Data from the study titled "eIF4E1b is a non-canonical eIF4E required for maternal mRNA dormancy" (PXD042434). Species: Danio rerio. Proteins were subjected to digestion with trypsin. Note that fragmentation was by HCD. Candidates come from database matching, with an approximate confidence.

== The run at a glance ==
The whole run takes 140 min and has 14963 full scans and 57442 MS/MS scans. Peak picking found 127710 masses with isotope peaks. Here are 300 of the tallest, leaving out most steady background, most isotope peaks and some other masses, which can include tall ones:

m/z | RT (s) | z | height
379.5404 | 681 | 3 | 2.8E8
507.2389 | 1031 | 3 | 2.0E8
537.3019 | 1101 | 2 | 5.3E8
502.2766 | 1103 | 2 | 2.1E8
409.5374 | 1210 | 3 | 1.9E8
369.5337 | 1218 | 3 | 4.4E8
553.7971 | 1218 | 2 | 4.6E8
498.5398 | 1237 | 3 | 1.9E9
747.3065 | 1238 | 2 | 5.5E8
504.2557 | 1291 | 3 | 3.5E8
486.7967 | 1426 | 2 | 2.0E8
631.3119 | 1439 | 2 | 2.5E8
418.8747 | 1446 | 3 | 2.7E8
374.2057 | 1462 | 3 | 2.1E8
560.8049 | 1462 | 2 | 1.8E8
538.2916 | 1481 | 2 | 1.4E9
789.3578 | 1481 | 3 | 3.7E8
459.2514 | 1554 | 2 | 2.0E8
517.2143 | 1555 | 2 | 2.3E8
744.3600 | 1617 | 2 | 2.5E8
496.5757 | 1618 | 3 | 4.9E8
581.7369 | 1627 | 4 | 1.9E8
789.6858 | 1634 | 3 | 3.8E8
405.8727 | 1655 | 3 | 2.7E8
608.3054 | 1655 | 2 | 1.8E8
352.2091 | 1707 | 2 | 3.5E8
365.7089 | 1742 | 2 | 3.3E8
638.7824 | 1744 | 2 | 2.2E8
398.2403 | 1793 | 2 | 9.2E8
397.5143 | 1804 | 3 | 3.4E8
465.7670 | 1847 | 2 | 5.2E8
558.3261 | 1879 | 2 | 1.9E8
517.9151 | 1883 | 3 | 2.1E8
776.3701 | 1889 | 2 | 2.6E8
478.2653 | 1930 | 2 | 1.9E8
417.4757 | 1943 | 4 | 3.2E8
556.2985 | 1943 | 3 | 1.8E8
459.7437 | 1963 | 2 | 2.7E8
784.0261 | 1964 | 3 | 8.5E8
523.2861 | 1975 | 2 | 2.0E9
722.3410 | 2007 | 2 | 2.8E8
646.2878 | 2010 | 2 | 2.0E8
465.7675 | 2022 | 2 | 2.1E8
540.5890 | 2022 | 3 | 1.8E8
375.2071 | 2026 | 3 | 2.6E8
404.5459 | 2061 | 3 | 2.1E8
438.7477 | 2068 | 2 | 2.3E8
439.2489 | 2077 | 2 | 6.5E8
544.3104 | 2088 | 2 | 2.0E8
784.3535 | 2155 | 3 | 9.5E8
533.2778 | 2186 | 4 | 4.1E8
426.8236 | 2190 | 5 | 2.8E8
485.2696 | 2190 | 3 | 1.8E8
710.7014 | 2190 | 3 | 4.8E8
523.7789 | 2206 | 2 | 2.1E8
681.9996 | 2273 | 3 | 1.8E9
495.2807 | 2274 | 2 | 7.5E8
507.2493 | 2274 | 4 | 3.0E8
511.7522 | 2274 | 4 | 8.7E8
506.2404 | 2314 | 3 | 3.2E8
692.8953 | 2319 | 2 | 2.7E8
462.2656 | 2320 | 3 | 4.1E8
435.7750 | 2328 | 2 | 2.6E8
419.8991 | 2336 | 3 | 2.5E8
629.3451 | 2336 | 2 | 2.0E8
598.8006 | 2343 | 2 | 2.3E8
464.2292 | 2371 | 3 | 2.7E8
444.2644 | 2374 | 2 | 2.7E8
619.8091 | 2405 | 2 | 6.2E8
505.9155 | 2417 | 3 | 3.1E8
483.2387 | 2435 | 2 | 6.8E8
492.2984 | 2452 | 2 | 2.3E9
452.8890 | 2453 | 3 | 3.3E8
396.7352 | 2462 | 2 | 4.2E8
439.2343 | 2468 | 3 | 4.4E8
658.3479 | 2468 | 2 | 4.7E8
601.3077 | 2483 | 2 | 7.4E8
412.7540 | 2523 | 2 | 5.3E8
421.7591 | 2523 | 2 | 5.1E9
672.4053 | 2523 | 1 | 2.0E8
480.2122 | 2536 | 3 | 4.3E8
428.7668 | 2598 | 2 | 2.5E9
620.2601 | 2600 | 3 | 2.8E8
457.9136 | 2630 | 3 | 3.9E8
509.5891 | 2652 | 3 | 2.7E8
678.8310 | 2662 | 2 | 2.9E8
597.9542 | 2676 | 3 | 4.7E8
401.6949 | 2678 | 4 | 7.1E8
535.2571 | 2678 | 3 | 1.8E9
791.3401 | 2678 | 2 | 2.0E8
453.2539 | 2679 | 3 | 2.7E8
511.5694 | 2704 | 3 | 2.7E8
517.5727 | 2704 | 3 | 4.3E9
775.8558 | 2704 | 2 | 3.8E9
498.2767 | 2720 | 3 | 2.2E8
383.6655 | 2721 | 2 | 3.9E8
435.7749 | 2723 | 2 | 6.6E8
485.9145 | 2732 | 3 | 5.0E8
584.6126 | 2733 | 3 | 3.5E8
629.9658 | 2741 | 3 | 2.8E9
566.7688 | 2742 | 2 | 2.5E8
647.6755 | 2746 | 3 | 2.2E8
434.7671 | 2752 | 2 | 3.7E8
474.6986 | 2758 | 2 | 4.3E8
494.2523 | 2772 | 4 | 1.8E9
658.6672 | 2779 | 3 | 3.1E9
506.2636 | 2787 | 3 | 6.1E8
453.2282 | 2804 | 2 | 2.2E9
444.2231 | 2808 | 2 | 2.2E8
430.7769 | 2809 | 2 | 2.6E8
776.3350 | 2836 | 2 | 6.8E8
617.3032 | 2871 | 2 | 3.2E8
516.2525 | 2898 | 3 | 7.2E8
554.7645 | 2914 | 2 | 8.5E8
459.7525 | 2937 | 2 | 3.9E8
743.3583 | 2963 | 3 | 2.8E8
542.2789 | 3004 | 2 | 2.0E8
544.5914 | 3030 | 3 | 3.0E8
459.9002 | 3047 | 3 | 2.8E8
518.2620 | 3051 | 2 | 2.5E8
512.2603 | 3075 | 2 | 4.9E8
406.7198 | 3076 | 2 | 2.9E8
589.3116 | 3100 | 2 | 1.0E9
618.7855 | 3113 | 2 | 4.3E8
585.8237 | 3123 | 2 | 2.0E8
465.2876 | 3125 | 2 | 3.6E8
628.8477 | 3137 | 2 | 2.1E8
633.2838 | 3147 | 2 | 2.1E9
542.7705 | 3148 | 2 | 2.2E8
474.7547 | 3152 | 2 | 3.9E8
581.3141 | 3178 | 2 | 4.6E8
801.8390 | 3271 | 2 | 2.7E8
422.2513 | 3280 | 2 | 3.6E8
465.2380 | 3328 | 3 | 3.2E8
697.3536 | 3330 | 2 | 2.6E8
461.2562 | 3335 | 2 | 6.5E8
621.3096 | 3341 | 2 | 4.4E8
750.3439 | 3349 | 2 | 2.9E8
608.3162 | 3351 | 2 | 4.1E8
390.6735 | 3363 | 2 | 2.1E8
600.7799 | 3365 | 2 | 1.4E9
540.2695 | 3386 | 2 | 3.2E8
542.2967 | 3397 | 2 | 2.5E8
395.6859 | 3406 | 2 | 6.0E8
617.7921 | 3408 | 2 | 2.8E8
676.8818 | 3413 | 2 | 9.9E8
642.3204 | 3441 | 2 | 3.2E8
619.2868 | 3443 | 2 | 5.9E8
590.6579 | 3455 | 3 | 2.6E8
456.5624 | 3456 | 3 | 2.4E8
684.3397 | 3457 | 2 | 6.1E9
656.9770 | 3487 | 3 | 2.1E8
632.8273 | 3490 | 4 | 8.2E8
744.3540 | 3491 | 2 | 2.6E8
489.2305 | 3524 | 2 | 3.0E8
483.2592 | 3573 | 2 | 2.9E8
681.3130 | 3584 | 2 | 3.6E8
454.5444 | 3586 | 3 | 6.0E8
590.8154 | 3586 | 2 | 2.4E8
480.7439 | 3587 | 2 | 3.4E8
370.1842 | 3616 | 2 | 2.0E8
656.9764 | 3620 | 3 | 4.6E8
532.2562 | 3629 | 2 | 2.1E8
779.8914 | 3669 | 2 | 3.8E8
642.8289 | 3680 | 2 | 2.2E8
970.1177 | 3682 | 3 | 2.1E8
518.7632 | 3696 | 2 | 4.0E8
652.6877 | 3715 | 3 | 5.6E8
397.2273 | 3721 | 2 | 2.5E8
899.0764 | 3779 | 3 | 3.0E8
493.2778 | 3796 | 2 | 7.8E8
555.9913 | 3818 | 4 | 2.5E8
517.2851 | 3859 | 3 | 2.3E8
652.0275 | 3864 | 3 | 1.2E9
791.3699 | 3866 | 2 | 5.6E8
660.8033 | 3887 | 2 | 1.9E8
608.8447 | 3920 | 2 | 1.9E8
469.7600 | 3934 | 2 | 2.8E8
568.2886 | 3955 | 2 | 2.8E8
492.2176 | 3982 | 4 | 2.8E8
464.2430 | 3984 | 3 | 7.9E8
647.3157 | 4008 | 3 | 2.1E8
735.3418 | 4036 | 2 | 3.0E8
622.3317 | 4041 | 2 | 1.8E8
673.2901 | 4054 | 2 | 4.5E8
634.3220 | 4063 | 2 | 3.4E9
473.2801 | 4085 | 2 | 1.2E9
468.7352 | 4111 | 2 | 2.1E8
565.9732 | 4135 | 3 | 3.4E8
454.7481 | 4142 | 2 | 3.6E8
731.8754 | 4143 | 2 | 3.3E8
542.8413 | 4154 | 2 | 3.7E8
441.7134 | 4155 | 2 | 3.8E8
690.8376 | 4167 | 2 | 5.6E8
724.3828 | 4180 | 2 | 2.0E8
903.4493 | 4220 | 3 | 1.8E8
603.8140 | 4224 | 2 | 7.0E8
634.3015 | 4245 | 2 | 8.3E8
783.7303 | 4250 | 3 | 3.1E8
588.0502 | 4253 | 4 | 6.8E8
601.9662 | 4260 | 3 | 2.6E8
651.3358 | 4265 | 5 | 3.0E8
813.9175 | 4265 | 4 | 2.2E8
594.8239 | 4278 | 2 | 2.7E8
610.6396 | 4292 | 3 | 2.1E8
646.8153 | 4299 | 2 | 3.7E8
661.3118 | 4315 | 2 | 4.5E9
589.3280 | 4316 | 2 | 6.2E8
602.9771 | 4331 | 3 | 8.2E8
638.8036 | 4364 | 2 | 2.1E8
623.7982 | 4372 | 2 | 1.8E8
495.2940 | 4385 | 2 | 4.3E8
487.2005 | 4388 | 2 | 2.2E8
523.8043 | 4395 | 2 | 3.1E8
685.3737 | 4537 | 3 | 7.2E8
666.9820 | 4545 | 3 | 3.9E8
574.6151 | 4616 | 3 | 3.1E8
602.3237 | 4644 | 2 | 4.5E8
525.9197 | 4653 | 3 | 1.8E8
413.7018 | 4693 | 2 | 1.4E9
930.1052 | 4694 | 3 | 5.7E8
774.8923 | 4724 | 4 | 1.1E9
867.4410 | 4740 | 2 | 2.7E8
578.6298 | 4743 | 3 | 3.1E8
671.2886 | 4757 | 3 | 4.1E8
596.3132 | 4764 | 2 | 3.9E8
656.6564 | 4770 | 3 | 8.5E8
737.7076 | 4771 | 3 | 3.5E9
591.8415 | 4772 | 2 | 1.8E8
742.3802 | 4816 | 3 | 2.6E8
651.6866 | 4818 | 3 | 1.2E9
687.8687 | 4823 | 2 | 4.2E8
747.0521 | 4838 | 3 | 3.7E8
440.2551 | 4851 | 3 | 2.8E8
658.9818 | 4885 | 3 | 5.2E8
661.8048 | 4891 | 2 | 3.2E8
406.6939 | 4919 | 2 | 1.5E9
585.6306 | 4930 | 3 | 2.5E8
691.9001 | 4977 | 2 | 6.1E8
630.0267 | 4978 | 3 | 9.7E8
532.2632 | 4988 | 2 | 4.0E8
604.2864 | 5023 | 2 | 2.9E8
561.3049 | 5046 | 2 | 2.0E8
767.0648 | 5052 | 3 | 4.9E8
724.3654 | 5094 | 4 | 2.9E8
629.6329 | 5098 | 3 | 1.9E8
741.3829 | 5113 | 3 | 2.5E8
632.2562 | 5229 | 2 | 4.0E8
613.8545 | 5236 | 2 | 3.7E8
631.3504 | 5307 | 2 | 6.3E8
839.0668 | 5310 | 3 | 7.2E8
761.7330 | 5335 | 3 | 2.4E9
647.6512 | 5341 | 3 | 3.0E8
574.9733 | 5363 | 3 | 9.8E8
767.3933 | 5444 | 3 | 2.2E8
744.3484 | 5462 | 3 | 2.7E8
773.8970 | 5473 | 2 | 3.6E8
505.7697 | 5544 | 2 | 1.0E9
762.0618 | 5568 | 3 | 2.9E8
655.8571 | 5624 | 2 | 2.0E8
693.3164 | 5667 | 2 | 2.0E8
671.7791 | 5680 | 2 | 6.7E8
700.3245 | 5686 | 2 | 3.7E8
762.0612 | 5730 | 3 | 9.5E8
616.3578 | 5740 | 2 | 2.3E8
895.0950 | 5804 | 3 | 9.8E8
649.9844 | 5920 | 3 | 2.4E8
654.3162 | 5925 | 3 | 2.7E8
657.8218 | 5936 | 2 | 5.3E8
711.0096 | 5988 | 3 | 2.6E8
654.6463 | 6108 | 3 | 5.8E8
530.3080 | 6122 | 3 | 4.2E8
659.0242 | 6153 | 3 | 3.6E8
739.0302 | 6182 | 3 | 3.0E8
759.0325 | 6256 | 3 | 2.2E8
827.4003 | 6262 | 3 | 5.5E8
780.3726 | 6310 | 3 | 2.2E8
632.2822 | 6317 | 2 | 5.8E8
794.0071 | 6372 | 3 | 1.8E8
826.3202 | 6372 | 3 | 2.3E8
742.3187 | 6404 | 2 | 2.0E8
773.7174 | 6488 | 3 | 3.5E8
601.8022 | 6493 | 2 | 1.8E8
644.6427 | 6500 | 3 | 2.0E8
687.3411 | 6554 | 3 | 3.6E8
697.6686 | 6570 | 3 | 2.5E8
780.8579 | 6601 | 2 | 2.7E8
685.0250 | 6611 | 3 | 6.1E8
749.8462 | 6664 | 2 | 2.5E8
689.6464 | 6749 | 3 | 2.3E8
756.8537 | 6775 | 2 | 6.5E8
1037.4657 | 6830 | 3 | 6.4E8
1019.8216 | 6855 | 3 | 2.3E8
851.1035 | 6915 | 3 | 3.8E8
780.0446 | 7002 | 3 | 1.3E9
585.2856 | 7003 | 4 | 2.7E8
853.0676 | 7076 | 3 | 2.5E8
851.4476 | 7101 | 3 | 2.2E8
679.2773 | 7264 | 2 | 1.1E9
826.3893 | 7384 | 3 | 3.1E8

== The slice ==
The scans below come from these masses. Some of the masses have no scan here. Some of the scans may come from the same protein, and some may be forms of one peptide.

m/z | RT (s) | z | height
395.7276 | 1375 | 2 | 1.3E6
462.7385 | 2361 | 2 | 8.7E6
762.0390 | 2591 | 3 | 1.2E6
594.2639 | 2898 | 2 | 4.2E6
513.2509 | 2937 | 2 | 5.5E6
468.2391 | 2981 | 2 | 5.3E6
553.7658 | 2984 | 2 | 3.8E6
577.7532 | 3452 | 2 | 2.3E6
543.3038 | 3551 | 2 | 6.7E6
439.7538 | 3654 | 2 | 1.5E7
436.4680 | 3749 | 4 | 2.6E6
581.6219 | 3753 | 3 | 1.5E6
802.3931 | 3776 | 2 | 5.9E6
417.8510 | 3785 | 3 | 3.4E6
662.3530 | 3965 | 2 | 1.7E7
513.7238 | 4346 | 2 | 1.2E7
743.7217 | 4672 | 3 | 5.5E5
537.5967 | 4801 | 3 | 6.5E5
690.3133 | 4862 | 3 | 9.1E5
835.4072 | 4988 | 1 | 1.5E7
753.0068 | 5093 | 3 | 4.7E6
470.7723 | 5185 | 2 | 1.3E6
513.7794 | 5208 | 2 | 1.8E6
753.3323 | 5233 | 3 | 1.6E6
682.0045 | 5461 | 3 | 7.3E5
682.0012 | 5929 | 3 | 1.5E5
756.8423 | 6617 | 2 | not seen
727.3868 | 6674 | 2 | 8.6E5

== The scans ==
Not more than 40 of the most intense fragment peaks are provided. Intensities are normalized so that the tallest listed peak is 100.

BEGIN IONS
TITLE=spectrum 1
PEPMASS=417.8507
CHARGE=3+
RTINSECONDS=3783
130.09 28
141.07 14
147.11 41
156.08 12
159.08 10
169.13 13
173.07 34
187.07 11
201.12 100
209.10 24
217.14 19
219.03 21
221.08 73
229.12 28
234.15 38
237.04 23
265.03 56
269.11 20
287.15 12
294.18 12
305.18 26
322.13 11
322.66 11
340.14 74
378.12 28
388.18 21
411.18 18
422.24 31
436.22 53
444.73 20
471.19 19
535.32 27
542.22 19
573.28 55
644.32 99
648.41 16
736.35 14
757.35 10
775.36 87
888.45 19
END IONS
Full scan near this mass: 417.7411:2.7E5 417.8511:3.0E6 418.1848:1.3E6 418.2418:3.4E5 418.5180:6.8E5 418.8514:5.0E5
Possible peptides:
1. VC[+45.9877]DLMAHMASK (prob. 90%)
Interpreted peaks:
internal DL-CO: 201.12
y6: 644.32
y7: 775.36
internal MAH: 340.14
a2: 221.08
internal C[+45.9877]D: 265.03
y5: 573.28
y4: 436.22
y1: 147.11
y2: 234.15
y1-NH3: 130.09
internal C[+45.9877]DL: 378.12
internal DL: 229.12
y3: 305.18
internal AH: 209.10
internal C[+45.9877]D-CO: 237.04
y7^2+: 388.18
internal HM: 269.11
y8^2+: 444.73
y8: 888.45
internal MAHM: 471.19
internal AHMA: 411.18
internal AS-H2O: 141.07
y5^2+: 287.15
y6^2+: 322.66
internal AS: 159.08
y7-H2O: 757.35

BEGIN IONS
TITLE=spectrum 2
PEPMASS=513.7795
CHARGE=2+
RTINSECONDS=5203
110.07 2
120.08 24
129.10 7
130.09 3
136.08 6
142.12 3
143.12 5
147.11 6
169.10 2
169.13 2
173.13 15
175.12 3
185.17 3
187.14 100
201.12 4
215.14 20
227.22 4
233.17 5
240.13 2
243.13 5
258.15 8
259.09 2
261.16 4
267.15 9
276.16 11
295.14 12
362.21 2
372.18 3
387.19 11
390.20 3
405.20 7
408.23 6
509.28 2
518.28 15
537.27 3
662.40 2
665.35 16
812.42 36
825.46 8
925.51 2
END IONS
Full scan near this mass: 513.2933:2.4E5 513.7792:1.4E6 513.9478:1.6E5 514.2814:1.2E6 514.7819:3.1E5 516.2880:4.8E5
Possible peptides:
1. TLFFLEEK (prob. 99%)
Interpreted peaks:
a2: 187.14
y6: 812.42
imm(F): 120.08
b2: 215.14
y5: 665.35
y4: 518.28
internal FF: 295.14
y2: 276.16
y3-H2O: 387.19
internal FF-CO: 267.15
y2-H2O: 258.15
y1-H2O: 129.10
y3: 405.20
y1: 147.11
internal LFF: 408.23
internal LF-CO: 233.17
internal LE: 243.13
internal LF: 261.16
internal FFLE: 537.27
y1-NH3: 130.09
internal LEE: 372.18
internal FLE: 390.20
internal EE: 259.09
y7: 925.51
b4: 509.28
b3: 362.21

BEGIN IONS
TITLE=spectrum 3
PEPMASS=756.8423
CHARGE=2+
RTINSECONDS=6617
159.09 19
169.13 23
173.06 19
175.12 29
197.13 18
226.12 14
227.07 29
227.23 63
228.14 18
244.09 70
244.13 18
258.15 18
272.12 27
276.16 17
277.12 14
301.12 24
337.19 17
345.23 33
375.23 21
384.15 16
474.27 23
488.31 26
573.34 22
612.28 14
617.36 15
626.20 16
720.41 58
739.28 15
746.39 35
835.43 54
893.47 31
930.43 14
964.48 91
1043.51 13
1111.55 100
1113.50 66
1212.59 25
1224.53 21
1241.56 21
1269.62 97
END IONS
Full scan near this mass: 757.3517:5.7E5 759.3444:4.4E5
Possible peptides:
1. DGVQC[+45.9877]AFEELVEK (prob. 90%)
Interpreted peaks:
y9: 1113.50
y6: 746.39
y7: 893.47
b3: 272.12
y4: 488.31
y10: 1241.56
y3: 375.23
y10-NH3: 1224.53
b2: 173.06
a3: 244.13
y2-H2O: 258.15
y2: 276.16
y5: 617.36
y10-H2O^2+: 612.28
Another precursor seems to contribute: DQGTFEDFVEGLR/2 at m/z 756.86, with y1 175.12, b2 244.09, b3 301.12, y3 345.23, y4 474.27, y5 573.34, y6 720.41, y7 835.43, y8 964.48, y9 1111.55, y10 1212.59, y11 1269.62

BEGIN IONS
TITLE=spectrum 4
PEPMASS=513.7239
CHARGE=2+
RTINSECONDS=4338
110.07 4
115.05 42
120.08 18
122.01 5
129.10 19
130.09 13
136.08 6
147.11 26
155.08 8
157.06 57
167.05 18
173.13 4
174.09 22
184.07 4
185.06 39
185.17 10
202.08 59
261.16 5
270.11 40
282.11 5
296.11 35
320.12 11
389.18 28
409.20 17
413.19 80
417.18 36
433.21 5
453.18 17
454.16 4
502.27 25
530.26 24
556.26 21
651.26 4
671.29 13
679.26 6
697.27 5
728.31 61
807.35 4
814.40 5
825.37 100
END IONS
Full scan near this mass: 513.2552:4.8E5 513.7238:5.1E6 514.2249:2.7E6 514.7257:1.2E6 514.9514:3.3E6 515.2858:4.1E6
Possible peptides: unknown

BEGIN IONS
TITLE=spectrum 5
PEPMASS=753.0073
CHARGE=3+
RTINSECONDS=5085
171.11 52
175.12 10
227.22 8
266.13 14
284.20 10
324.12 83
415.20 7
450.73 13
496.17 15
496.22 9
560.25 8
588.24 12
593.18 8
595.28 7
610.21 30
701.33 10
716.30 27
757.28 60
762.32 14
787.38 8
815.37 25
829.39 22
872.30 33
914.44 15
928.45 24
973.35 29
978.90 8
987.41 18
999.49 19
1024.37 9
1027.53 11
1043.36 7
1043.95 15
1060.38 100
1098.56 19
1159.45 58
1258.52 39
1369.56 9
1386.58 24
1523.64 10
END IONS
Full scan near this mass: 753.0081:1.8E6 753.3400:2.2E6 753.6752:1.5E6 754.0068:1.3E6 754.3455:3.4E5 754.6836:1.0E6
Possible peptides:
1. GILGYTEHQVVSTDFNGDC[+45.9877]R (prob. 90%)
Interpreted peaks:
y9: 1060.38
y2: 324.12
y6: 757.28
y10: 1159.45
b2: 171.11
y11: 1258.52
y7: 872.30
y5: 610.21
y8: 973.35
y12: 1386.58
b9: 999.49
b10: 1098.56
y17^2+: 987.41
y18^2+: 1043.95
y4: 496.17
y13^2+: 762.32
internal HQ: 266.13
b3: 284.20
y1: 175.12
y13: 1523.64
internal TEHQ: 496.22
y12-NH3: 1369.56
y5-NH3: 593.18
y17-NH3^2+: 978.90
y9-NH3: 1043.36

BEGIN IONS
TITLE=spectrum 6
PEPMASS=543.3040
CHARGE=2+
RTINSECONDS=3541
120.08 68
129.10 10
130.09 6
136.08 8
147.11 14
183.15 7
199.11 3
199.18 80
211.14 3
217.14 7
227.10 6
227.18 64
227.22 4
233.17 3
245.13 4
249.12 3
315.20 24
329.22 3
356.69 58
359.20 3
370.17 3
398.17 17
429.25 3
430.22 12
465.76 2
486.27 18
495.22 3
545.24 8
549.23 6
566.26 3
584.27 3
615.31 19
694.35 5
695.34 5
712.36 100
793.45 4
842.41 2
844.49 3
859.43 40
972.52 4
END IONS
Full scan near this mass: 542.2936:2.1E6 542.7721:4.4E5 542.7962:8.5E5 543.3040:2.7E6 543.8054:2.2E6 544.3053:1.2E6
Possible peptides:
1. LLFPEGNPAK (prob. 99%)
Interpreted peaks:
y7: 712.36
a2: 199.18
imm(F): 120.08
b2: 227.18
y7^2+: 356.69
y8: 859.43
y3: 315.20
y6: 615.31
y5: 486.27
internal PEGN: 398.17
y1: 147.11
y8^2+: 430.22
y1-H2O: 129.10
internal FP-CO: 217.14
y1-NH3: 130.09
internal PE: 227.10
y7-H2O: 694.35
y7-NH3: 695.34
y9: 972.52
internal FP: 245.13
internal PEGNPA: 566.26
y4: 429.25
internal PE-CO: 199.11
internal PEGNP: 495.22
y8-NH3: 842.41

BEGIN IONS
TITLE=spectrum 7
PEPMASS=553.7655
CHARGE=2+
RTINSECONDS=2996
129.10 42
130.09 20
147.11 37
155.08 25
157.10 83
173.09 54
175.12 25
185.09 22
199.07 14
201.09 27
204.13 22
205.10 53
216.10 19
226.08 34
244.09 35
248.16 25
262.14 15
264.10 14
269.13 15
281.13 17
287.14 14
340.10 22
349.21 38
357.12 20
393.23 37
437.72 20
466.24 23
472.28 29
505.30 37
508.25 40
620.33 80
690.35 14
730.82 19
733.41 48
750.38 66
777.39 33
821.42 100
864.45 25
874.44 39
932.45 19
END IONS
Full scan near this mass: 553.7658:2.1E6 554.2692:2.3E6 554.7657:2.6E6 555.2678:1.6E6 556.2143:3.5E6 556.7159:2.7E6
Possible peptides:
1. TMPSMSPIDK (prob. 99%)
Interpreted peaks:
a2: 205.10
y1-H2O: 129.10
y8: 874.44
y1: 147.11
y7: 777.39
y4: 472.28
y1-NH3: 130.09
y8^2+: 437.72
y2: 262.14
y6: 690.35
Another precursor seems to contribute: ASQAEIDAFR/2 at m/z 554.28, with y1 175.12, b3 287.14, y3 393.23, y4 508.25, y6 750.38, y7 821.42

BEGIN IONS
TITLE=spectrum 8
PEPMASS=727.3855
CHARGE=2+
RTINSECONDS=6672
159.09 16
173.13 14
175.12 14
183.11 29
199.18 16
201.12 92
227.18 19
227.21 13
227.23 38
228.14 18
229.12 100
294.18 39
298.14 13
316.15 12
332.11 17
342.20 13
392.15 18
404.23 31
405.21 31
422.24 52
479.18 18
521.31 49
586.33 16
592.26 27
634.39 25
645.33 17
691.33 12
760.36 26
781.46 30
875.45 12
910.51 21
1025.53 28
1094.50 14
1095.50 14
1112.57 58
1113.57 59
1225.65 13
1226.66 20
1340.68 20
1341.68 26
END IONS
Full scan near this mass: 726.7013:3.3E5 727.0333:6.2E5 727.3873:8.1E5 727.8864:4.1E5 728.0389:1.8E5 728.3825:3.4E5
Possible peptides:
1. IDISDEFLVQFK (prob. 99%)
Interpreted peaks:
b2: 229.12
a2: 201.12
y9 isotope: 1113.57
y9: 1112.57
y3: 422.24
y4: 521.31
y2: 294.18
y3-H2O: 404.23
y3-NH3: 405.21
y6: 781.46
y8: 1025.53
y11 isotope: 1341.68
y5: 634.39
y7: 910.51
y11: 1340.68
internal SDEF: 479.18
internal VQ: 228.14
internal DEF: 392.15
internal SDE: 332.11
b3: 342.20
internal DIS-H2O: 298.14
y10: 1225.65
internal DIS: 316.15

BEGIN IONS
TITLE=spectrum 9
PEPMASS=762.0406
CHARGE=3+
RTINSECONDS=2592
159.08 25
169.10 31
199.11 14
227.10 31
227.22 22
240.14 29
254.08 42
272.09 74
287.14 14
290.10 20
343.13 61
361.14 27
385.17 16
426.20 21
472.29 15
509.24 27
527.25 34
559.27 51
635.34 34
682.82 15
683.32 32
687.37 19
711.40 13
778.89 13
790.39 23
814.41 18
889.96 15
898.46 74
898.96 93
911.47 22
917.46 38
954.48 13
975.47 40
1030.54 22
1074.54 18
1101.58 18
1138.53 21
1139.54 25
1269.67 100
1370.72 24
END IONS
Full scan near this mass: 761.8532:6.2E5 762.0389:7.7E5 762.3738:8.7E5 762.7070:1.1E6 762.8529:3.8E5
Possible peptides:
1. DSSAQPAAGETPAAITEKPEGEK (prob. 99%)
Interpreted peaks:
y12: 1269.67
y18^2+ isotope: 898.96
b3-H2O: 272.09
y18^2+: 898.46
b4-H2O: 343.13
y5: 559.27
y8: 917.46
y12^2+: 635.34
internal PAAGET: 527.25
internal PA: 169.10
internal PE: 227.10
internal PAA: 240.14
b4: 361.14
internal SA: 159.08
y13: 1370.72
y9: 1030.54
internal PAAGE: 426.20
b3: 290.10
y6: 687.37
y10: 1101.58
y16^2+: 814.41
internal GETP: 385.17
internal SAQ: 287.14
internal TP: 199.11
y15^2+: 778.89

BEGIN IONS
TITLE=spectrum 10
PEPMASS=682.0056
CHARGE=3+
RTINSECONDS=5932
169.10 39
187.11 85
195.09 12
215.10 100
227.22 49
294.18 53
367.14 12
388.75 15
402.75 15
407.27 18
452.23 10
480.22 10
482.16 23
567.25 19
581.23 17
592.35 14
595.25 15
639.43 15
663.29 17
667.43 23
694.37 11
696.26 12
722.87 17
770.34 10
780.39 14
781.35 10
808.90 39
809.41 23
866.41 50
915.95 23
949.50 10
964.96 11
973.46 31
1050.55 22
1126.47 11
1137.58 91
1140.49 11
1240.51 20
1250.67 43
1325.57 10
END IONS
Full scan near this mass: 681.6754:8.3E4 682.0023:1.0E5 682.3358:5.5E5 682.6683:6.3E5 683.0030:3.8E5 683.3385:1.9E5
Possible peptides:
1. VDVDGNGHISTDELNALFK (prob. 99%)
Interpreted peaks:
b2: 215.10
y10: 1137.58
a2: 187.11
y2: 294.18
y11: 1250.67
y9: 1050.55
y3: 407.27
y13^2+: 722.87
y5: 592.35
internal GH: 195.09
y12^2+: 694.37
y8: 949.50

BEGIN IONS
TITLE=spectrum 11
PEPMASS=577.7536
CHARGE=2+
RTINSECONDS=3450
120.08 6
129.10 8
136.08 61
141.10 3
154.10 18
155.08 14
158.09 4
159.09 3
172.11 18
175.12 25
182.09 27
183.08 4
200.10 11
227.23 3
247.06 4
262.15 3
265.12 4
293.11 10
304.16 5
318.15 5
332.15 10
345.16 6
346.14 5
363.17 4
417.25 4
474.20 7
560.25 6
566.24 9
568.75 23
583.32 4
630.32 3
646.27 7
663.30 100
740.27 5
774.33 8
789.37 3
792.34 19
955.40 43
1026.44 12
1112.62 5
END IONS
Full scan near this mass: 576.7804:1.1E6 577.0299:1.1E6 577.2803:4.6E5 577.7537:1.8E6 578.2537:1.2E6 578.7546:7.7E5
Possible peptides:
1. QAYEPC[+45.9877]LER (prob. 90%)
Interpreted peaks:
y5: 663.30
imm(Y): 136.08
y7: 955.40
b2-H2O: 182.09
y1: 175.12
p-H2O^2+: 568.75
y6: 792.34
a2: 172.11
y8: 1026.44
b2: 200.10
y5^2+: 332.15
internal YE: 293.11
y4: 566.24
y6-H2O: 774.33
y5-NH3: 646.27
b4-H2O: 474.20
b3-H2O: 345.16
y2: 304.16
b3-NH3: 346.14
y3: 417.25
internal PC[+45.9877]: 247.06
internal YE-CO: 265.12
b3: 363.17
b2-NH3: 183.08
y1-NH3: 158.09

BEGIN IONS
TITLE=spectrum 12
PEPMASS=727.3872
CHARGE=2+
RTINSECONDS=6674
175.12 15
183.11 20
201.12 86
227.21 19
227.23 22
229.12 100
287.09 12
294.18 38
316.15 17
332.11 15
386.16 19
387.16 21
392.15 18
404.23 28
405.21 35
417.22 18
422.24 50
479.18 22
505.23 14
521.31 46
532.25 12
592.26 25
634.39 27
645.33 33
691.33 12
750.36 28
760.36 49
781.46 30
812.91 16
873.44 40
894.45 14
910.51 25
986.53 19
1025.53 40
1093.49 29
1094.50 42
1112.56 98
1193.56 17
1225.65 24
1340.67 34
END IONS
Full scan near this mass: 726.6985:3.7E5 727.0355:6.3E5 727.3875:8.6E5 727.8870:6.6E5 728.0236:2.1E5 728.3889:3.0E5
The same precursor as scan 8 and at about the same time. The peaks in common include scan 8's y4, y5, y6, y7, y8, y9, y10 and y11.
Possible peptides:
1. IDISDEFLVQFK (prob. 99%)
Interpreted peaks:
b2: 229.12
y9: 1112.56
a2: 201.12
y3: 422.24
y4: 521.31
y8: 1025.53
y2: 294.18
y3-NH3: 405.21
y11: 1340.67
y6: 781.46
y3-H2O: 404.23
y5: 634.39
y7: 910.51
y10: 1225.65
internal SDEF: 479.18
internal DEF: 392.15
internal DIS: 316.15
internal SDE: 332.11
internal DEFL: 505.23

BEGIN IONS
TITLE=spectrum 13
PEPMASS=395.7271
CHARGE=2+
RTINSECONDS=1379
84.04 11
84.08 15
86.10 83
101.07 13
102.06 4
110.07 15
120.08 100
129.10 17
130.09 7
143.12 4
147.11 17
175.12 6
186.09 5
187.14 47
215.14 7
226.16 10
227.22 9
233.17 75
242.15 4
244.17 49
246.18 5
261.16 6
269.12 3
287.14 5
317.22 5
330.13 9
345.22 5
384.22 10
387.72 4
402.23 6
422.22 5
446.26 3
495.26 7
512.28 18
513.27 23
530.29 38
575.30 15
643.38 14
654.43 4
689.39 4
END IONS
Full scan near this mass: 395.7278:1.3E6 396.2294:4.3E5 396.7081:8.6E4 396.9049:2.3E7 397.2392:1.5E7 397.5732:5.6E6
Possible peptides:
1. FIQGTPK (prob. 98%)
Interpreted peaks:
imm(F): 120.08
imm(L/I): 86.10
a2: 233.17
y2: 244.17
y5: 530.29
y5-NH3: 513.27
y5-H2O: 512.28
y1-H2O: 129.10
y1: 147.11
imm(K-NH3): 84.08
y6: 643.38
imm(Q): 101.07
imm(Q-NH3): 84.04
y4-H2O: 384.22
y2-H2O: 226.16
y1-NH3: 130.09
y4: 402.23
b2: 261.16
y3: 345.22
internal QG: 186.09
internal QGT: 287.14
internal IQ: 242.15
internal QGT-H2O: 269.12

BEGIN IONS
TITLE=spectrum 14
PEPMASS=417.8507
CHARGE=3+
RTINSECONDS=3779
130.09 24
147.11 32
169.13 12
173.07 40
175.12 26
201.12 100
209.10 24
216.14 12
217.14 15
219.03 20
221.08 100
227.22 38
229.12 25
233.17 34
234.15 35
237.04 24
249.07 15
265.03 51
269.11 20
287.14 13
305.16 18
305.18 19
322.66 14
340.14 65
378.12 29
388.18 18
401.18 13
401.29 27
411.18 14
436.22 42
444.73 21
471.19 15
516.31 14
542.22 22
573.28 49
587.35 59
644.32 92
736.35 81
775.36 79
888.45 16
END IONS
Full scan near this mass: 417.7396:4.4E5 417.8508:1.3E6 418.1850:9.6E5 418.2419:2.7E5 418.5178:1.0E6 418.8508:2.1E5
Same precursor as scan 1 and at about the same time. Shared peaks include scan 1's y5, y5^2+, y6, y6^2+, y7, y7^2+, y8 and y8^2+.
Possible peptides:
1. VC[+45.9877]DLMAHMASK (prob. 90%)
Interpreted peaks:
internal DL-CO: 201.12
a2: 221.08
y6: 644.32
y7: 775.36
internal MAH: 340.14
internal C[+45.9877]D: 265.03
y5: 573.28
y4: 436.22
y2: 234.15
y1: 147.11
internal C[+45.9877]DL: 378.12
internal DL: 229.12
internal AH: 209.10
y1-NH3: 130.09
internal C[+45.9877]D-CO: 237.04
y8^2+: 444.73
internal HM: 269.11
y3: 305.18
y7^2+: 388.18
y8: 888.45
b2: 249.07
internal MAHM: 471.19
y6^2+: 322.66
internal AHMA: 411.18
y5^2+: 287.14
y2-H2O: 216.14

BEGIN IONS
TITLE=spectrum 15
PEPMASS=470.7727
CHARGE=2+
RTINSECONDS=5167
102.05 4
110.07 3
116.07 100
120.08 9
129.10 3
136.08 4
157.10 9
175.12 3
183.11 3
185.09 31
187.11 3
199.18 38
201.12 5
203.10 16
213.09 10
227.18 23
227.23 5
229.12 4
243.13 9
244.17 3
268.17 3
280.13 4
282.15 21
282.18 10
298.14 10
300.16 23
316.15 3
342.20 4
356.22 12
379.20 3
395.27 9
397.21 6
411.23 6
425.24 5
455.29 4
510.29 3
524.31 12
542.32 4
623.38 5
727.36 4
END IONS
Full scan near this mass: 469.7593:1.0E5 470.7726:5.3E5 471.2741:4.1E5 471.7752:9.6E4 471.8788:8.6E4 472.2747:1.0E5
Possible peptides:
1. LLEVSVPSP (prob. 99%)
Interpreted peaks:
y1: 116.07
a2: 199.18
y2-H2O: 185.09
y3: 300.16
b2: 227.18
y3-H2O: 282.15
y2: 203.10
b5-H2O: 524.31
b3: 356.22
internal EVS-H2O: 298.14
internal LE: 243.13
b6-H2O: 623.38
internal EV-CO: 201.12
internal LEV: 342.20
internal EV: 229.12
imm(E): 102.05
b5: 542.32
b4: 455.29
internal EVS: 316.15
internal VS: 187.11

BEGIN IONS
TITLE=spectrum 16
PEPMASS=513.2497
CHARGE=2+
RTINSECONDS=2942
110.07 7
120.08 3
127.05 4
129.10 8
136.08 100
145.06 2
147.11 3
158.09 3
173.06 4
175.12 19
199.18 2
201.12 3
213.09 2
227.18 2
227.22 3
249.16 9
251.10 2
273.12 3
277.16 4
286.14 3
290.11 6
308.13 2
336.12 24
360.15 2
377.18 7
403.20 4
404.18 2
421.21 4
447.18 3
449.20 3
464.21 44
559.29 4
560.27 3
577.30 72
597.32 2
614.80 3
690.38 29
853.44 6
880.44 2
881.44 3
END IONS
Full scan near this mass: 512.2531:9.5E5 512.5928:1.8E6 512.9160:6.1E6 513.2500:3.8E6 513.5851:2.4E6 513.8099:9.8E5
Possible peptides:
1. GDYLLSSDR (prob. 99%)
Interpreted peaks:
imm(Y): 136.08
y5: 577.30
y4: 464.21
y6: 690.38
b3: 336.12
y1: 175.12
internal YL-CO: 249.16
y3: 377.18
y7: 853.44
internal YL: 277.16
a4: 421.21
y5-H2O: 559.29
b2: 173.06
y4-NH3: 447.18
b4: 449.20
y1-NH3: 158.09
y2-NH3: 273.12
internal LS: 201.12
y5-NH3: 560.27
internal LL-CO: 199.18
a2: 145.06
y3-NH3: 360.15
a3: 308.13
internal LL: 227.18

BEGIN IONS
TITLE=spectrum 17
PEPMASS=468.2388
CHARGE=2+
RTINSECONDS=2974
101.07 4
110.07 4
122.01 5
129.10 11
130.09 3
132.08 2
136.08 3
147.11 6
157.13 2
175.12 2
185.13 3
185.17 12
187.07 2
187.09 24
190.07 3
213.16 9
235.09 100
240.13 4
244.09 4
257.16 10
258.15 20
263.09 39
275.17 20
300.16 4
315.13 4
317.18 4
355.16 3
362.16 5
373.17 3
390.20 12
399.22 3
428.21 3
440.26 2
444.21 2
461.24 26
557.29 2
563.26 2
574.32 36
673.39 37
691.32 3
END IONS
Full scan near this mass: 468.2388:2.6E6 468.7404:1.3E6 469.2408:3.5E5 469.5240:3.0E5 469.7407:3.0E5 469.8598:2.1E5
Possible peptides:
1. C[+45.9877]LVLADQK (prob. 90%)
Interpreted peaks:
a2: 235.09
b2: 263.09
y6: 673.39
y5: 574.32
y4: 461.24
y2-NH3: 258.15
y2: 275.17
internal LV-CO: 185.17
y3: 390.20
y1-H2O: 129.10
y2-H2O: 257.16
internal LV: 213.16
y1: 147.11
a1: 122.01
b3: 362.16
imm(Q): 101.07
internal ADQ: 315.13
internal DQ: 244.09
internal LAD: 300.16
internal LA: 185.13
internal LADQ: 428.21
internal VLAD: 399.22
y1-NH3: 130.09
y3-NH3: 373.17
internal AD: 187.07
y5-NH3: 557.29
y4-NH3: 444.21
internal LA-CO: 157.13

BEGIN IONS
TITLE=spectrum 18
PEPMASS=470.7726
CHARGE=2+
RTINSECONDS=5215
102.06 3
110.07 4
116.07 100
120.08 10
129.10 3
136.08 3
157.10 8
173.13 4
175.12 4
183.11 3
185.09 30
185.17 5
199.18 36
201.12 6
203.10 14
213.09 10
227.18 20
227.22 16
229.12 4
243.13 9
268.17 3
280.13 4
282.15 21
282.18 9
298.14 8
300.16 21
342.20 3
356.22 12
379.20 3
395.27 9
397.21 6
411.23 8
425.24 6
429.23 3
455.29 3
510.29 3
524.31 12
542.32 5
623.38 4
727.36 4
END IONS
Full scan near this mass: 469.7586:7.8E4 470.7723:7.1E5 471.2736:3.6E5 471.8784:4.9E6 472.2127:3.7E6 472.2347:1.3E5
The same precursor as scan 15. The peaks in common include that scan's b2, b3, b4, b5, y1, y2 and y3.
Possible peptides:
1. LLEVSVPSP (prob. 99%)
Interpreted peaks:
y1: 116.07
a2: 199.18
y2-H2O: 185.09
y3: 300.16
y3-H2O: 282.15
b2: 227.18
y2: 203.10
b5-H2O: 524.31
b3: 356.22
internal LE: 243.13
internal EV-CO: 201.12
b5: 542.32
b6-H2O: 623.38
internal EV: 229.12
internal LEV: 342.20
imm(E): 102.06
b4: 455.29
internal LEVS: 429.23

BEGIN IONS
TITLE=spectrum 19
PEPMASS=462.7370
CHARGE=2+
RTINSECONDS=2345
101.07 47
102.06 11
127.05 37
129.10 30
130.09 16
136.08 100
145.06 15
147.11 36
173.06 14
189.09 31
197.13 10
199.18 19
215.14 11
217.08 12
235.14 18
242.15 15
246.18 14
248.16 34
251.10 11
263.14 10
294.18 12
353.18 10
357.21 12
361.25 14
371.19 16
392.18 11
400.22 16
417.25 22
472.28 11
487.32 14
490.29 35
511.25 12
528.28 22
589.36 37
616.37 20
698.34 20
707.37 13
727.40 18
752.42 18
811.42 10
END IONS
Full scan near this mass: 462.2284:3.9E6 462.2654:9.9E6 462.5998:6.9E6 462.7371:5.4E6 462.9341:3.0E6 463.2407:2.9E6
Possible peptides:
1. GDYVEITK (prob. 95%)
Interpreted peaks:
imm(Y): 136.08
y5: 589.36
y1: 147.11
y4: 490.29
y2: 248.16
y1-H2O: 129.10
y6: 752.42
y1-NH3: 130.09
a2: 145.06
b2: 173.06
y3: 361.25
y4-H2O: 472.28
internal YVE: 392.18
imm(E): 102.06
Another precursor seems to contribute: KAEAQLQELQVK/3 at m/z 462.27, with y2 246.18, b4 400.22, y4 487.32, b5 528.28, y5 616.37

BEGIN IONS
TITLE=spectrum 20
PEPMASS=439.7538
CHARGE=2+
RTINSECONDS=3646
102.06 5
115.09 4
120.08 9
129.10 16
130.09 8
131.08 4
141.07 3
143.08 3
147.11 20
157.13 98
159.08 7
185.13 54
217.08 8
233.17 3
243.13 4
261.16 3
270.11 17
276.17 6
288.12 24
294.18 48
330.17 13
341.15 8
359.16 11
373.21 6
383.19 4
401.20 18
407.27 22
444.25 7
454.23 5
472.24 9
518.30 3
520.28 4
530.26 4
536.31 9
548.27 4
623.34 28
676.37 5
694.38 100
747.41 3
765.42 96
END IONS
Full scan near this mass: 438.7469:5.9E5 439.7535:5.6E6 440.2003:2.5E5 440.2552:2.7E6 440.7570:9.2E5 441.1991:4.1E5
Possible peptides:
1. LAASELFK (prob. 99%)
Interpreted peaks:
y6: 694.38
a2: 157.13
y7: 765.42
b2: 185.13
y2: 294.18
y5: 623.34
internal ASE: 288.12
y3: 407.27
y1: 147.11
internal ASEL: 401.20
internal ASE-H2O: 270.11
y1-H2O: 129.10
internal SEL: 330.17
internal AASE: 359.16
y4: 536.31
b5: 472.24
imm(F): 120.08
y1-NH3: 130.09
internal SE: 217.08
internal AS: 159.08
a5: 444.25
y2-H2O: 276.17
imm(E): 102.06
b5-H2O: 454.23
y6-H2O: 676.37
internal AA-CO: 115.09
internal EL: 243.13
internal AS-CO: 131.08
internal AA: 143.08
internal AS-H2O: 141.07
y4-H2O: 518.30
y7-H2O: 747.41
internal LF-CO: 233.17
internal LF: 261.16

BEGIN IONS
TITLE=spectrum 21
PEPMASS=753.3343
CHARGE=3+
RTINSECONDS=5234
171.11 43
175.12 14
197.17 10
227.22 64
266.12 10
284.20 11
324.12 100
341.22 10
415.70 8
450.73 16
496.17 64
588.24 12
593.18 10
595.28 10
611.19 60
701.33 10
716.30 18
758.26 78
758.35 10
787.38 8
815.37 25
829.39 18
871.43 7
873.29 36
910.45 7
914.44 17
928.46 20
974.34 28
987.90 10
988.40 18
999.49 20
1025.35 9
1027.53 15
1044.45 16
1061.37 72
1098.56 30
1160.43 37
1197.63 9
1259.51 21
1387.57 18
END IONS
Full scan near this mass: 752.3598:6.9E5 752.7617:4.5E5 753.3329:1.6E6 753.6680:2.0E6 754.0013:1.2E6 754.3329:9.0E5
Compared with scan 5, the neutral mass is about 0.98 Da heavier. The peaks in common include scan 5's b2, b3, b9, b10, y1, y2 and y4. Shifted by that mass: that scan's y5 to 611.19, y6 to 758.26, y7 to 873.29, y8 to 974.34, y9 to 1061.37.
Possible peptides:
1. GILGYTEHQVVSTDFN[+0.9840]GDC[+45.9877]R (prob. 90%)
Interpreted peaks:
y2: 324.12
y6: 758.26
y9: 1061.37
y4: 496.17
y5: 611.19
b2: 171.11
y10: 1160.43
y7: 873.29
b10: 1098.56
y8: 974.34
y11: 1259.51
b9: 999.49
y12: 1387.57
y17^2+ isotope: 988.40
y18^2+: 1044.45
y1: 175.12
b3: 284.20
b4: 341.22
y17^2+: 987.90
y5-H2O: 593.18
internal HQ: 266.12
b11: 1197.63
b8: 871.43

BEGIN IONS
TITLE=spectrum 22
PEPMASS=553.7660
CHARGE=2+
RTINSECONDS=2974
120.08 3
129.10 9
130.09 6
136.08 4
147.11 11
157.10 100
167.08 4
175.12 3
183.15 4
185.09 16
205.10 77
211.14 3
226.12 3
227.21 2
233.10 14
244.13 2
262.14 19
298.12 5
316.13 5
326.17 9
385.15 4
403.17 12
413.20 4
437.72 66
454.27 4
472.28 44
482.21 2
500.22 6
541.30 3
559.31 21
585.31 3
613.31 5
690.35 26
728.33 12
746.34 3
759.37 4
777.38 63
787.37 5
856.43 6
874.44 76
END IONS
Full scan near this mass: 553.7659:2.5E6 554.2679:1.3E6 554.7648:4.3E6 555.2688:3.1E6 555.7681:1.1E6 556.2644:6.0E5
The same precursor as scan 7 and at about the same time. The peaks in common include scan 7's y1, y2, y4, y6, y7, y8 and y8^2+.
Possible peptides:
1. TMPSMSPIDK (prob. 99%)
Interpreted peaks:
internal PS-CO: 157.10
a2: 205.10
y8: 874.44
y8^2+: 437.72
y7: 777.38
y4: 472.28
y6: 690.35
y5: 559.31
y2: 262.14
internal PS: 185.09
b2: 233.10
internal PSMS: 403.17
y1: 147.11
internal PID: 326.17
y1-H2O: 129.10
internal PSMSP: 500.22
y1-NH3: 130.09
y8-H2O: 856.43
internal PSMSPI: 613.31
internal MPS: 316.13
internal MPS-H2O: 298.12
internal SPID: 413.20
y7-H2O: 759.37
internal PS-H2O: 167.08
internal PI-CO: 183.15
y4-H2O: 454.27
y5-H2O: 541.30
internal PI: 211.14
y2-H2O: 244.13

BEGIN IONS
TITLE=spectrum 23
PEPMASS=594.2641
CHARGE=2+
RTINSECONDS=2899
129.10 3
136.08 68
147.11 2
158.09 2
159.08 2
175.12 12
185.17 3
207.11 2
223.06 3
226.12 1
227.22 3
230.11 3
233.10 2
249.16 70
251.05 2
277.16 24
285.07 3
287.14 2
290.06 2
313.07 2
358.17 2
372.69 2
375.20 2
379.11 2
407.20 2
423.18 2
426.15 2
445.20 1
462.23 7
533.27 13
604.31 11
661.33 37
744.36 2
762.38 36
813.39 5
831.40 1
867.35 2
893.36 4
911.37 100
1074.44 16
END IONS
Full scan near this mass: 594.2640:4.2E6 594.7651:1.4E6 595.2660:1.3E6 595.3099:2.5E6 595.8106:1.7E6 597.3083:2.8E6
Possible peptides:
1. LYC[+45.9877]TGAASAER (prob. 90%)
Interpreted peaks:
y9: 911.37
a2: 249.16
imm(Y): 136.08
y7: 661.33
y8: 762.38
b2: 277.16
y10: 1074.44
y5: 533.27
y1: 175.12
y6: 604.31
y4: 462.23
y9-H2O: 893.36
internal C[+45.9877]T-CO: 223.06
internal YC[+45.9877]-CO: 285.07
internal TGA: 230.11
y3: 375.20
y8-H2O: 744.36
y8-H2O^2+: 372.69
internal TG: 159.08
internal C[+45.9877]T: 251.05
b3: 426.15
internal YC[+45.9877]: 313.07
internal C[+45.9877]TGA: 379.11
y2-NH3: 287.14
y3-NH3: 358.17
y1-NH3: 158.09
y4-NH3: 445.20

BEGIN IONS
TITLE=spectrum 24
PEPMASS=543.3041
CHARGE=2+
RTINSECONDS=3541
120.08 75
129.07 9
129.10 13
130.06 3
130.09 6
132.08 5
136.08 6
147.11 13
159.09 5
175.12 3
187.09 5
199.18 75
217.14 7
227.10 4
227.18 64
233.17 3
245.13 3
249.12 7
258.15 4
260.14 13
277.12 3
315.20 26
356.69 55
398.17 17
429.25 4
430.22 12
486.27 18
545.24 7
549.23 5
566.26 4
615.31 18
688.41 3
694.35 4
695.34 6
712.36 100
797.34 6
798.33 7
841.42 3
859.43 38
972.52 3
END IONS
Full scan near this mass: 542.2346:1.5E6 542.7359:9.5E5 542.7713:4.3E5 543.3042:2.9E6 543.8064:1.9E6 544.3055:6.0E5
The same precursor as scan 6 and at about the same time. Recurring here: that scan's y4, y5, y6, y7, y7^2+, y8, y8^2+ and y9.
Possible peptides:
1. LLFPEGNPAK (prob. 99%)
Interpreted peaks:
y7: 712.36
a2: 199.18
imm(F): 120.08
b2: 227.18
y7^2+: 356.69
y8: 859.43
y3: 315.20
y6: 615.31
y5: 486.27
internal PEGN: 398.17
y1-H2O: 129.10
y1: 147.11
y8^2+: 430.22
internal FP-CO: 217.14
y1-NH3: 130.09
y7-NH3: 695.34
internal PEGNPA: 566.26
internal PE: 227.10
y7-H2O: 694.35
y4: 429.25
internal FP: 245.13
y9: 972.52
y8-H2O: 841.42

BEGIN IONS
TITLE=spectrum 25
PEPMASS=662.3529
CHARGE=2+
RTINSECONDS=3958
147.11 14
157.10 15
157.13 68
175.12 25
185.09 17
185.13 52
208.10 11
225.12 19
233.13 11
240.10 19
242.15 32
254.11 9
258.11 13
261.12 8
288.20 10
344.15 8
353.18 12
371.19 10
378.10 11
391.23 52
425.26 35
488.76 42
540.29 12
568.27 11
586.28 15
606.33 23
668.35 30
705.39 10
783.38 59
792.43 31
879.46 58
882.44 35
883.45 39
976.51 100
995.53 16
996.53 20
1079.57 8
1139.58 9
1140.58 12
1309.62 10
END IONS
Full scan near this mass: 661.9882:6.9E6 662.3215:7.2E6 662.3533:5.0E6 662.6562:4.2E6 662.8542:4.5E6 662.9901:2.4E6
Possible peptides:
1. ALYPSSVSQPFK (prob. 99%)
Interpreted peaks:
y9: 976.51
a2: 157.13
y8: 879.46
b2: 185.13
y3: 391.23
y9^2+: 488.76
y7: 792.43
y5: 606.33
internal PS: 185.09
internal PS-CO: 157.10
internal PSSVSQ: 586.28
y1: 147.11
y10 isotope: 1140.58
internal YP-CO: 233.13
internal PSSV: 371.19
y6: 705.39
y10: 1139.58
internal YP: 261.12
Another precursor seems to contribute: LQQELDDM[+15.9949]LVDQDHLR/3 at m/z 661.99, with y1 175.12, b2 242.15, y2 288.20, y3 425.26, y4 540.29, y5 668.35, y6 783.38, y7 882.44, y8 995.53

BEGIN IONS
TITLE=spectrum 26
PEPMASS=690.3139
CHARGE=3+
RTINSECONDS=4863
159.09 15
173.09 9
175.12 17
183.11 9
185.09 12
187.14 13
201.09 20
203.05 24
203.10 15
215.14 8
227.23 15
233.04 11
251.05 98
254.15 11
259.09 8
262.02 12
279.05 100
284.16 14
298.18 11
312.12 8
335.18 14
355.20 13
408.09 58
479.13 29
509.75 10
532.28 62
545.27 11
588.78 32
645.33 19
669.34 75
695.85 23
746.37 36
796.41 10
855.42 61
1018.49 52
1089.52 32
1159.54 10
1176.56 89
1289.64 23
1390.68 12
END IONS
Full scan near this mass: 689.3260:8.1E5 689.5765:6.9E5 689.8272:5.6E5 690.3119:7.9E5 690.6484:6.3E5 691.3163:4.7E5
Possible peptides:
1. C[+45.9877]EEAVTTISAYWHGTQAR (prob. 90%)
Interpreted peaks:
b2: 279.05
a2: 251.05
y10: 1176.56
y6: 669.34
y5: 532.28
y7: 855.42
b3: 408.09
y8: 1018.49
y13^2+: 746.37
y9: 1089.52
y10^2+: 588.78
b4: 479.13
y12^2+: 695.85
y11: 1289.64
internal EA: 201.09
y11^2+: 645.33
y1: 175.12
imm(W): 159.09
internal TT: 203.10
y6^2+: 335.18
internal TI-CO: 187.14
y12: 1390.68
internal TT-H2O: 185.09
y9^2+: 545.27
y8^2+: 509.75
internal EA-CO: 173.09
internal EE: 259.09
internal TI: 215.14

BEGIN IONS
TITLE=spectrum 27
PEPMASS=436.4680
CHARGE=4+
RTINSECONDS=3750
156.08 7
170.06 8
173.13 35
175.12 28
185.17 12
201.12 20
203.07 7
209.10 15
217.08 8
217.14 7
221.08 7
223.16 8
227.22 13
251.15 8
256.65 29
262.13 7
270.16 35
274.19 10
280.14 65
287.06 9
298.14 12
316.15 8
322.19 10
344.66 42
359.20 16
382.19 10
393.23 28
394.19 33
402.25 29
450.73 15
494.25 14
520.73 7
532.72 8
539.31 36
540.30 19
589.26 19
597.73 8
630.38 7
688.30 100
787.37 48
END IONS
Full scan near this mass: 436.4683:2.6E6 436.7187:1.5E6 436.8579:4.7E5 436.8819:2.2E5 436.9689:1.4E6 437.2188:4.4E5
Possible peptides:
1. AAHIFTDSLVC[+45.9877]HQVR (prob. 90%)
Interpreted peaks:
y5: 688.30
b3: 280.14
y6: 787.37
y5^2+: 344.66
y4: 539.31
internal SL-CO: 173.13
y4^2+: 270.16
y6^2+: 394.19
y3: 402.25
y1: 175.12
b4: 393.23
internal SL: 201.12
b5: 540.30
internal AH: 209.10
y7^2+: 450.73
y8^2+: 494.25
internal DSL-H2O: 298.14
y2: 274.19
internal AHI: 322.19
internal C[+45.9877]H: 287.06
internal TD: 217.08
internal HI: 251.15
internal HI-CO: 223.16
internal DSL: 316.15
b3-H2O: 262.13
internal DS: 203.07

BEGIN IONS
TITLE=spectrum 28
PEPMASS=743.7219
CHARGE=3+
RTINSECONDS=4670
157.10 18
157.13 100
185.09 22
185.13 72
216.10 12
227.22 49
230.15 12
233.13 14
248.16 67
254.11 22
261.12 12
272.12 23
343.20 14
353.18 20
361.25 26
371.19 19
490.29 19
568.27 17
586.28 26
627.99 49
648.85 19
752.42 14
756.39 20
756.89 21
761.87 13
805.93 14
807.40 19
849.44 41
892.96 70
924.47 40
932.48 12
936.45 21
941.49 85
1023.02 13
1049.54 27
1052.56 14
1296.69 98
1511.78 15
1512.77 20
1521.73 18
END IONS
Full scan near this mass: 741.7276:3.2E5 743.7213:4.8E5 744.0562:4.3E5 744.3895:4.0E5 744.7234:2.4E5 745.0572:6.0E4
Compared with scan 25, this peptide measures about 905.45 Da heavier. The peaks in common include that scan's b2. Shifted by that mass, divided by the ion's charge: scan 25's y1 to 1052.56 (y9 here), y3 to 1296.69 (y11 here), y5 to 1511.78 (y13 here), y9^2+ to 941.49 (y17^2+ here).
Possible peptides:
1. ALYPSSVSQPFKGDYVEITK (prob. 99%)
Interpreted peaks:
a2: 157.13
y11: 1296.69
y17^2+: 941.49
b2: 185.13
y16^2+: 892.96
y2: 248.16
y17^3+: 627.99
y15^2+: 849.44
y8: 924.47
internal PSSVSQ: 586.28
y3: 361.25
internal PSS: 272.12
internal PS: 185.09
internal PSS-H2O: 254.11
y13^2+ isotope: 756.89
y13^2+: 756.39
y11^2+: 648.85
y4: 490.29
internal PSSV: 371.19
internal PS-CO: 157.10
y13: 1511.78
y14^2+: 805.93
y6: 752.42
y9: 1052.56
internal YP-CO: 233.13
y18^2+: 1023.02
internal SQ: 216.10
y2-H2O: 230.15
y17-H2O^2+: 932.48
internal YP: 261.12

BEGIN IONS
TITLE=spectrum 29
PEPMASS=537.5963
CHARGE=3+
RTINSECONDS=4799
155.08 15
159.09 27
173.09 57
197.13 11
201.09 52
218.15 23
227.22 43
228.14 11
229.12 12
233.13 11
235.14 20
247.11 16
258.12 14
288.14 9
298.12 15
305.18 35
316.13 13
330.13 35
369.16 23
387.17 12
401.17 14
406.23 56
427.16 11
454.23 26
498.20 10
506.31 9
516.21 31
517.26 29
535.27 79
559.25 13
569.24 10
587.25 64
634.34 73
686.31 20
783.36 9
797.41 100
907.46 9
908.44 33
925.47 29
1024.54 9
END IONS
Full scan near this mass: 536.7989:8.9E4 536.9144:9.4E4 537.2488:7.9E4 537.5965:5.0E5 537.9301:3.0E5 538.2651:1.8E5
Possible peptides:
1. AEEWAVQYVETSAK (prob. 99%)
Interpreted peaks:
y7: 797.41
y5: 535.27
y6: 634.34
b5: 587.25
a2: 173.09
y4: 406.23
b2: 201.09
y3: 305.18
b3: 330.13
y8-NH3: 908.44
b4: 516.21
y5-H2O: 517.26
y8: 925.47
imm(W): 159.09
y8-H2O^2+: 454.23
internal EWA-H2O: 369.16
y2: 218.15
b6: 686.31
internal EW-H2O: 298.12
internal WA: 258.12
internal EW: 316.13
a5: 559.25
internal VE: 229.12
internal EWA: 387.17
internal VQ: 228.14
b4-H2O: 498.20
b5-H2O: 569.24
internal EW-CO: 288.14
y9: 1024.54
y8-H2O: 907.46

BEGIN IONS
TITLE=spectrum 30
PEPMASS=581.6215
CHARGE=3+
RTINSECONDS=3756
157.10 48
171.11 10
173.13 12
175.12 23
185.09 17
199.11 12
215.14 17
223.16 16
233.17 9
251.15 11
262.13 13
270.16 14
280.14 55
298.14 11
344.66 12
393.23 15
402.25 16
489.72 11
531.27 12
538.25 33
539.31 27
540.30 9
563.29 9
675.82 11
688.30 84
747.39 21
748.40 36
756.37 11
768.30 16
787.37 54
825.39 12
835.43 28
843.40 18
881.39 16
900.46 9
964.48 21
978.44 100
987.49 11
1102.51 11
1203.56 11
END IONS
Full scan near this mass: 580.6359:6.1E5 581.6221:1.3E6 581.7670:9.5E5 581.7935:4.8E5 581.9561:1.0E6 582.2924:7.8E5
Same neutral mass as scan 27, at another charge and at about the same time. Shared peaks include that scan's b5, y1, y3, y4, y4^2+, y5, y5^2+ and y6.
Possible peptides:
1. AAHIFTDSLVC[+45.9877]HQVR (prob. 90%)
Interpreted peaks:
y5: 688.30
b3: 280.14
y6: 787.37
y4: 539.31
y1: 175.12
b8: 843.40
y3: 402.25
internal HI-CO: 223.16
b4: 393.23
y4^2+: 270.16
b3-H2O: 262.13
y5^2+: 344.66
b8-H2O: 825.39
y10: 1203.56
internal HI: 251.15
y11^2+: 675.82
y9: 1102.51
b7: 756.37
y8: 987.49
b5: 540.30
y7: 900.46

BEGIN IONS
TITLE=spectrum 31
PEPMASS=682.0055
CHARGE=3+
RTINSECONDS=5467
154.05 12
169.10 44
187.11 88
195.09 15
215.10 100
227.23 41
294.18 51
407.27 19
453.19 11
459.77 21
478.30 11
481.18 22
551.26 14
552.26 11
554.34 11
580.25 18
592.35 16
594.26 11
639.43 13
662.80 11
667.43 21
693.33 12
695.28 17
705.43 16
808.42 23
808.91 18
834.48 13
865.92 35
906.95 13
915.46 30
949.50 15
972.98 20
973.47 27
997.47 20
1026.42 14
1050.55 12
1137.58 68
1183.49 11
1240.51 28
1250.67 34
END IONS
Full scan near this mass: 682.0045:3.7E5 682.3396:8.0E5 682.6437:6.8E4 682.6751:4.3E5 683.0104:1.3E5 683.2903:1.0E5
The same precursor as scan 10, but 8 min earlier. The peaks in common include scan 10's b2, y2, y3, y5, y8, y9, y10 and y11.
Possible peptides:
1. VDVDGNGHISTDELNALFK (prob. 99%)
Interpreted peaks:
b2: 215.10
a2: 187.11
y10: 1137.58
y2: 294.18
y16^2+: 865.92
y11: 1250.67
y17^2+: 915.46
y18^2+ isotope: 973.47
y18^2+: 972.98
y3: 407.27
y5: 592.35
y6: 705.43
internal GH: 195.09
y8: 949.50
y17-NH3^2+: 906.95
y7: 834.48
y9: 1050.55
y4: 478.30

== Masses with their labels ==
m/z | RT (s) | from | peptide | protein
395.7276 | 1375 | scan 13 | FIQGTPK | myo1b
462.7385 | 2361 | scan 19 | GDYVEITK | myo1b
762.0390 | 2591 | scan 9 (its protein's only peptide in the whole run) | DSSAQPAAGETPAAITEKPEGEK | clptm1 (rests on one peptide)
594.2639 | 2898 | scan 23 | LYC[+45.9877]TGAASAER | myo1b
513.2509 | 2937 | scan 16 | GDYLLSSDR | myo1b
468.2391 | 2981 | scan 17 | C[+45.9877]LVLADQK | myo1b
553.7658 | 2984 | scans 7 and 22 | TMPSMSPIDK | myo1b
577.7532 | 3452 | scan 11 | QAYEPC[+45.9877]LER | myo1b
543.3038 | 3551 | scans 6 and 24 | LLFPEGNPAK | myo1b
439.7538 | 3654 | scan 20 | LAASELFK | myo1b
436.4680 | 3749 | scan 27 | AAHIFTDSLVC[+45.9877]HQVR | myo1b
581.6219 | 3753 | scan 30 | AAHIFTDSLVC[+45.9877]HQVR | myo1b
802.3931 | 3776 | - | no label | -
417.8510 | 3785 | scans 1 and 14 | VC[+45.9877]DLMAHMASK | gapdh
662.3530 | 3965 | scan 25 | ALYPSSVSQPFK | myo1b
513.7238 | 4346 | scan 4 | no label | -
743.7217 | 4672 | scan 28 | ALYPSSVSQPFKGDYVEITK | myo1b
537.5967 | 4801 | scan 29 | AEEWAVQYVETSAK | a variant or close relative of ralbb
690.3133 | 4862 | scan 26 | C[+45.9877]EEAVTTISAYWHGTQAR | myo1b
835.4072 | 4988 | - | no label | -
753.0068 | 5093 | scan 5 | GILGYTEHQVVSTDFNGDC[+45.9877]R | gapdh
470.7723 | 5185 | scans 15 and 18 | LLEVSVPSP | myo1b
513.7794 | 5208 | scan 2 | TLFFLEEK | myo1b
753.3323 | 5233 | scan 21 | GILGYTEHQVVSTDFN[+0.9840]GDC[+45.9877]R | gapdh
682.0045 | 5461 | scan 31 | VDVDGNGHISTDELNALFK | lcp1
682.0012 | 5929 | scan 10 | VDVDGNGHISTDELNALFK | lcp1
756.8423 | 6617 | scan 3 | DGVQC[+45.9877]AFEELVEK | rab18b
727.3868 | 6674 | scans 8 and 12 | IDISDEFLVQFK | myo1b

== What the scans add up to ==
- Scans 1, 5, 14 and 21: 2 peptides of Glyceraldehyde-3-phosphate dehydrogenase (gapdh, Q5XJ10). These scans cover residues 270-289 and 322-332 of its 333 residues.
- Scans 2, 6, 7, 8, 11, 12, 13, 15, 16, 17, 18, 19, 20, 22, 23, 24, 25, 26, 27, 28 and 30: 16 peptides of Unconventional myosin-Ib (myo1b, A0A8M1RIU5). These scans cover residues 549-558, 600-614, 633-641, 689-696, 776-793, 914-923, 968-975, 979-998, 1040-1047, 1087-1095, 1103-1113, 1118-1129, 1137-1143 and 1157-1165 of its 1165 residues.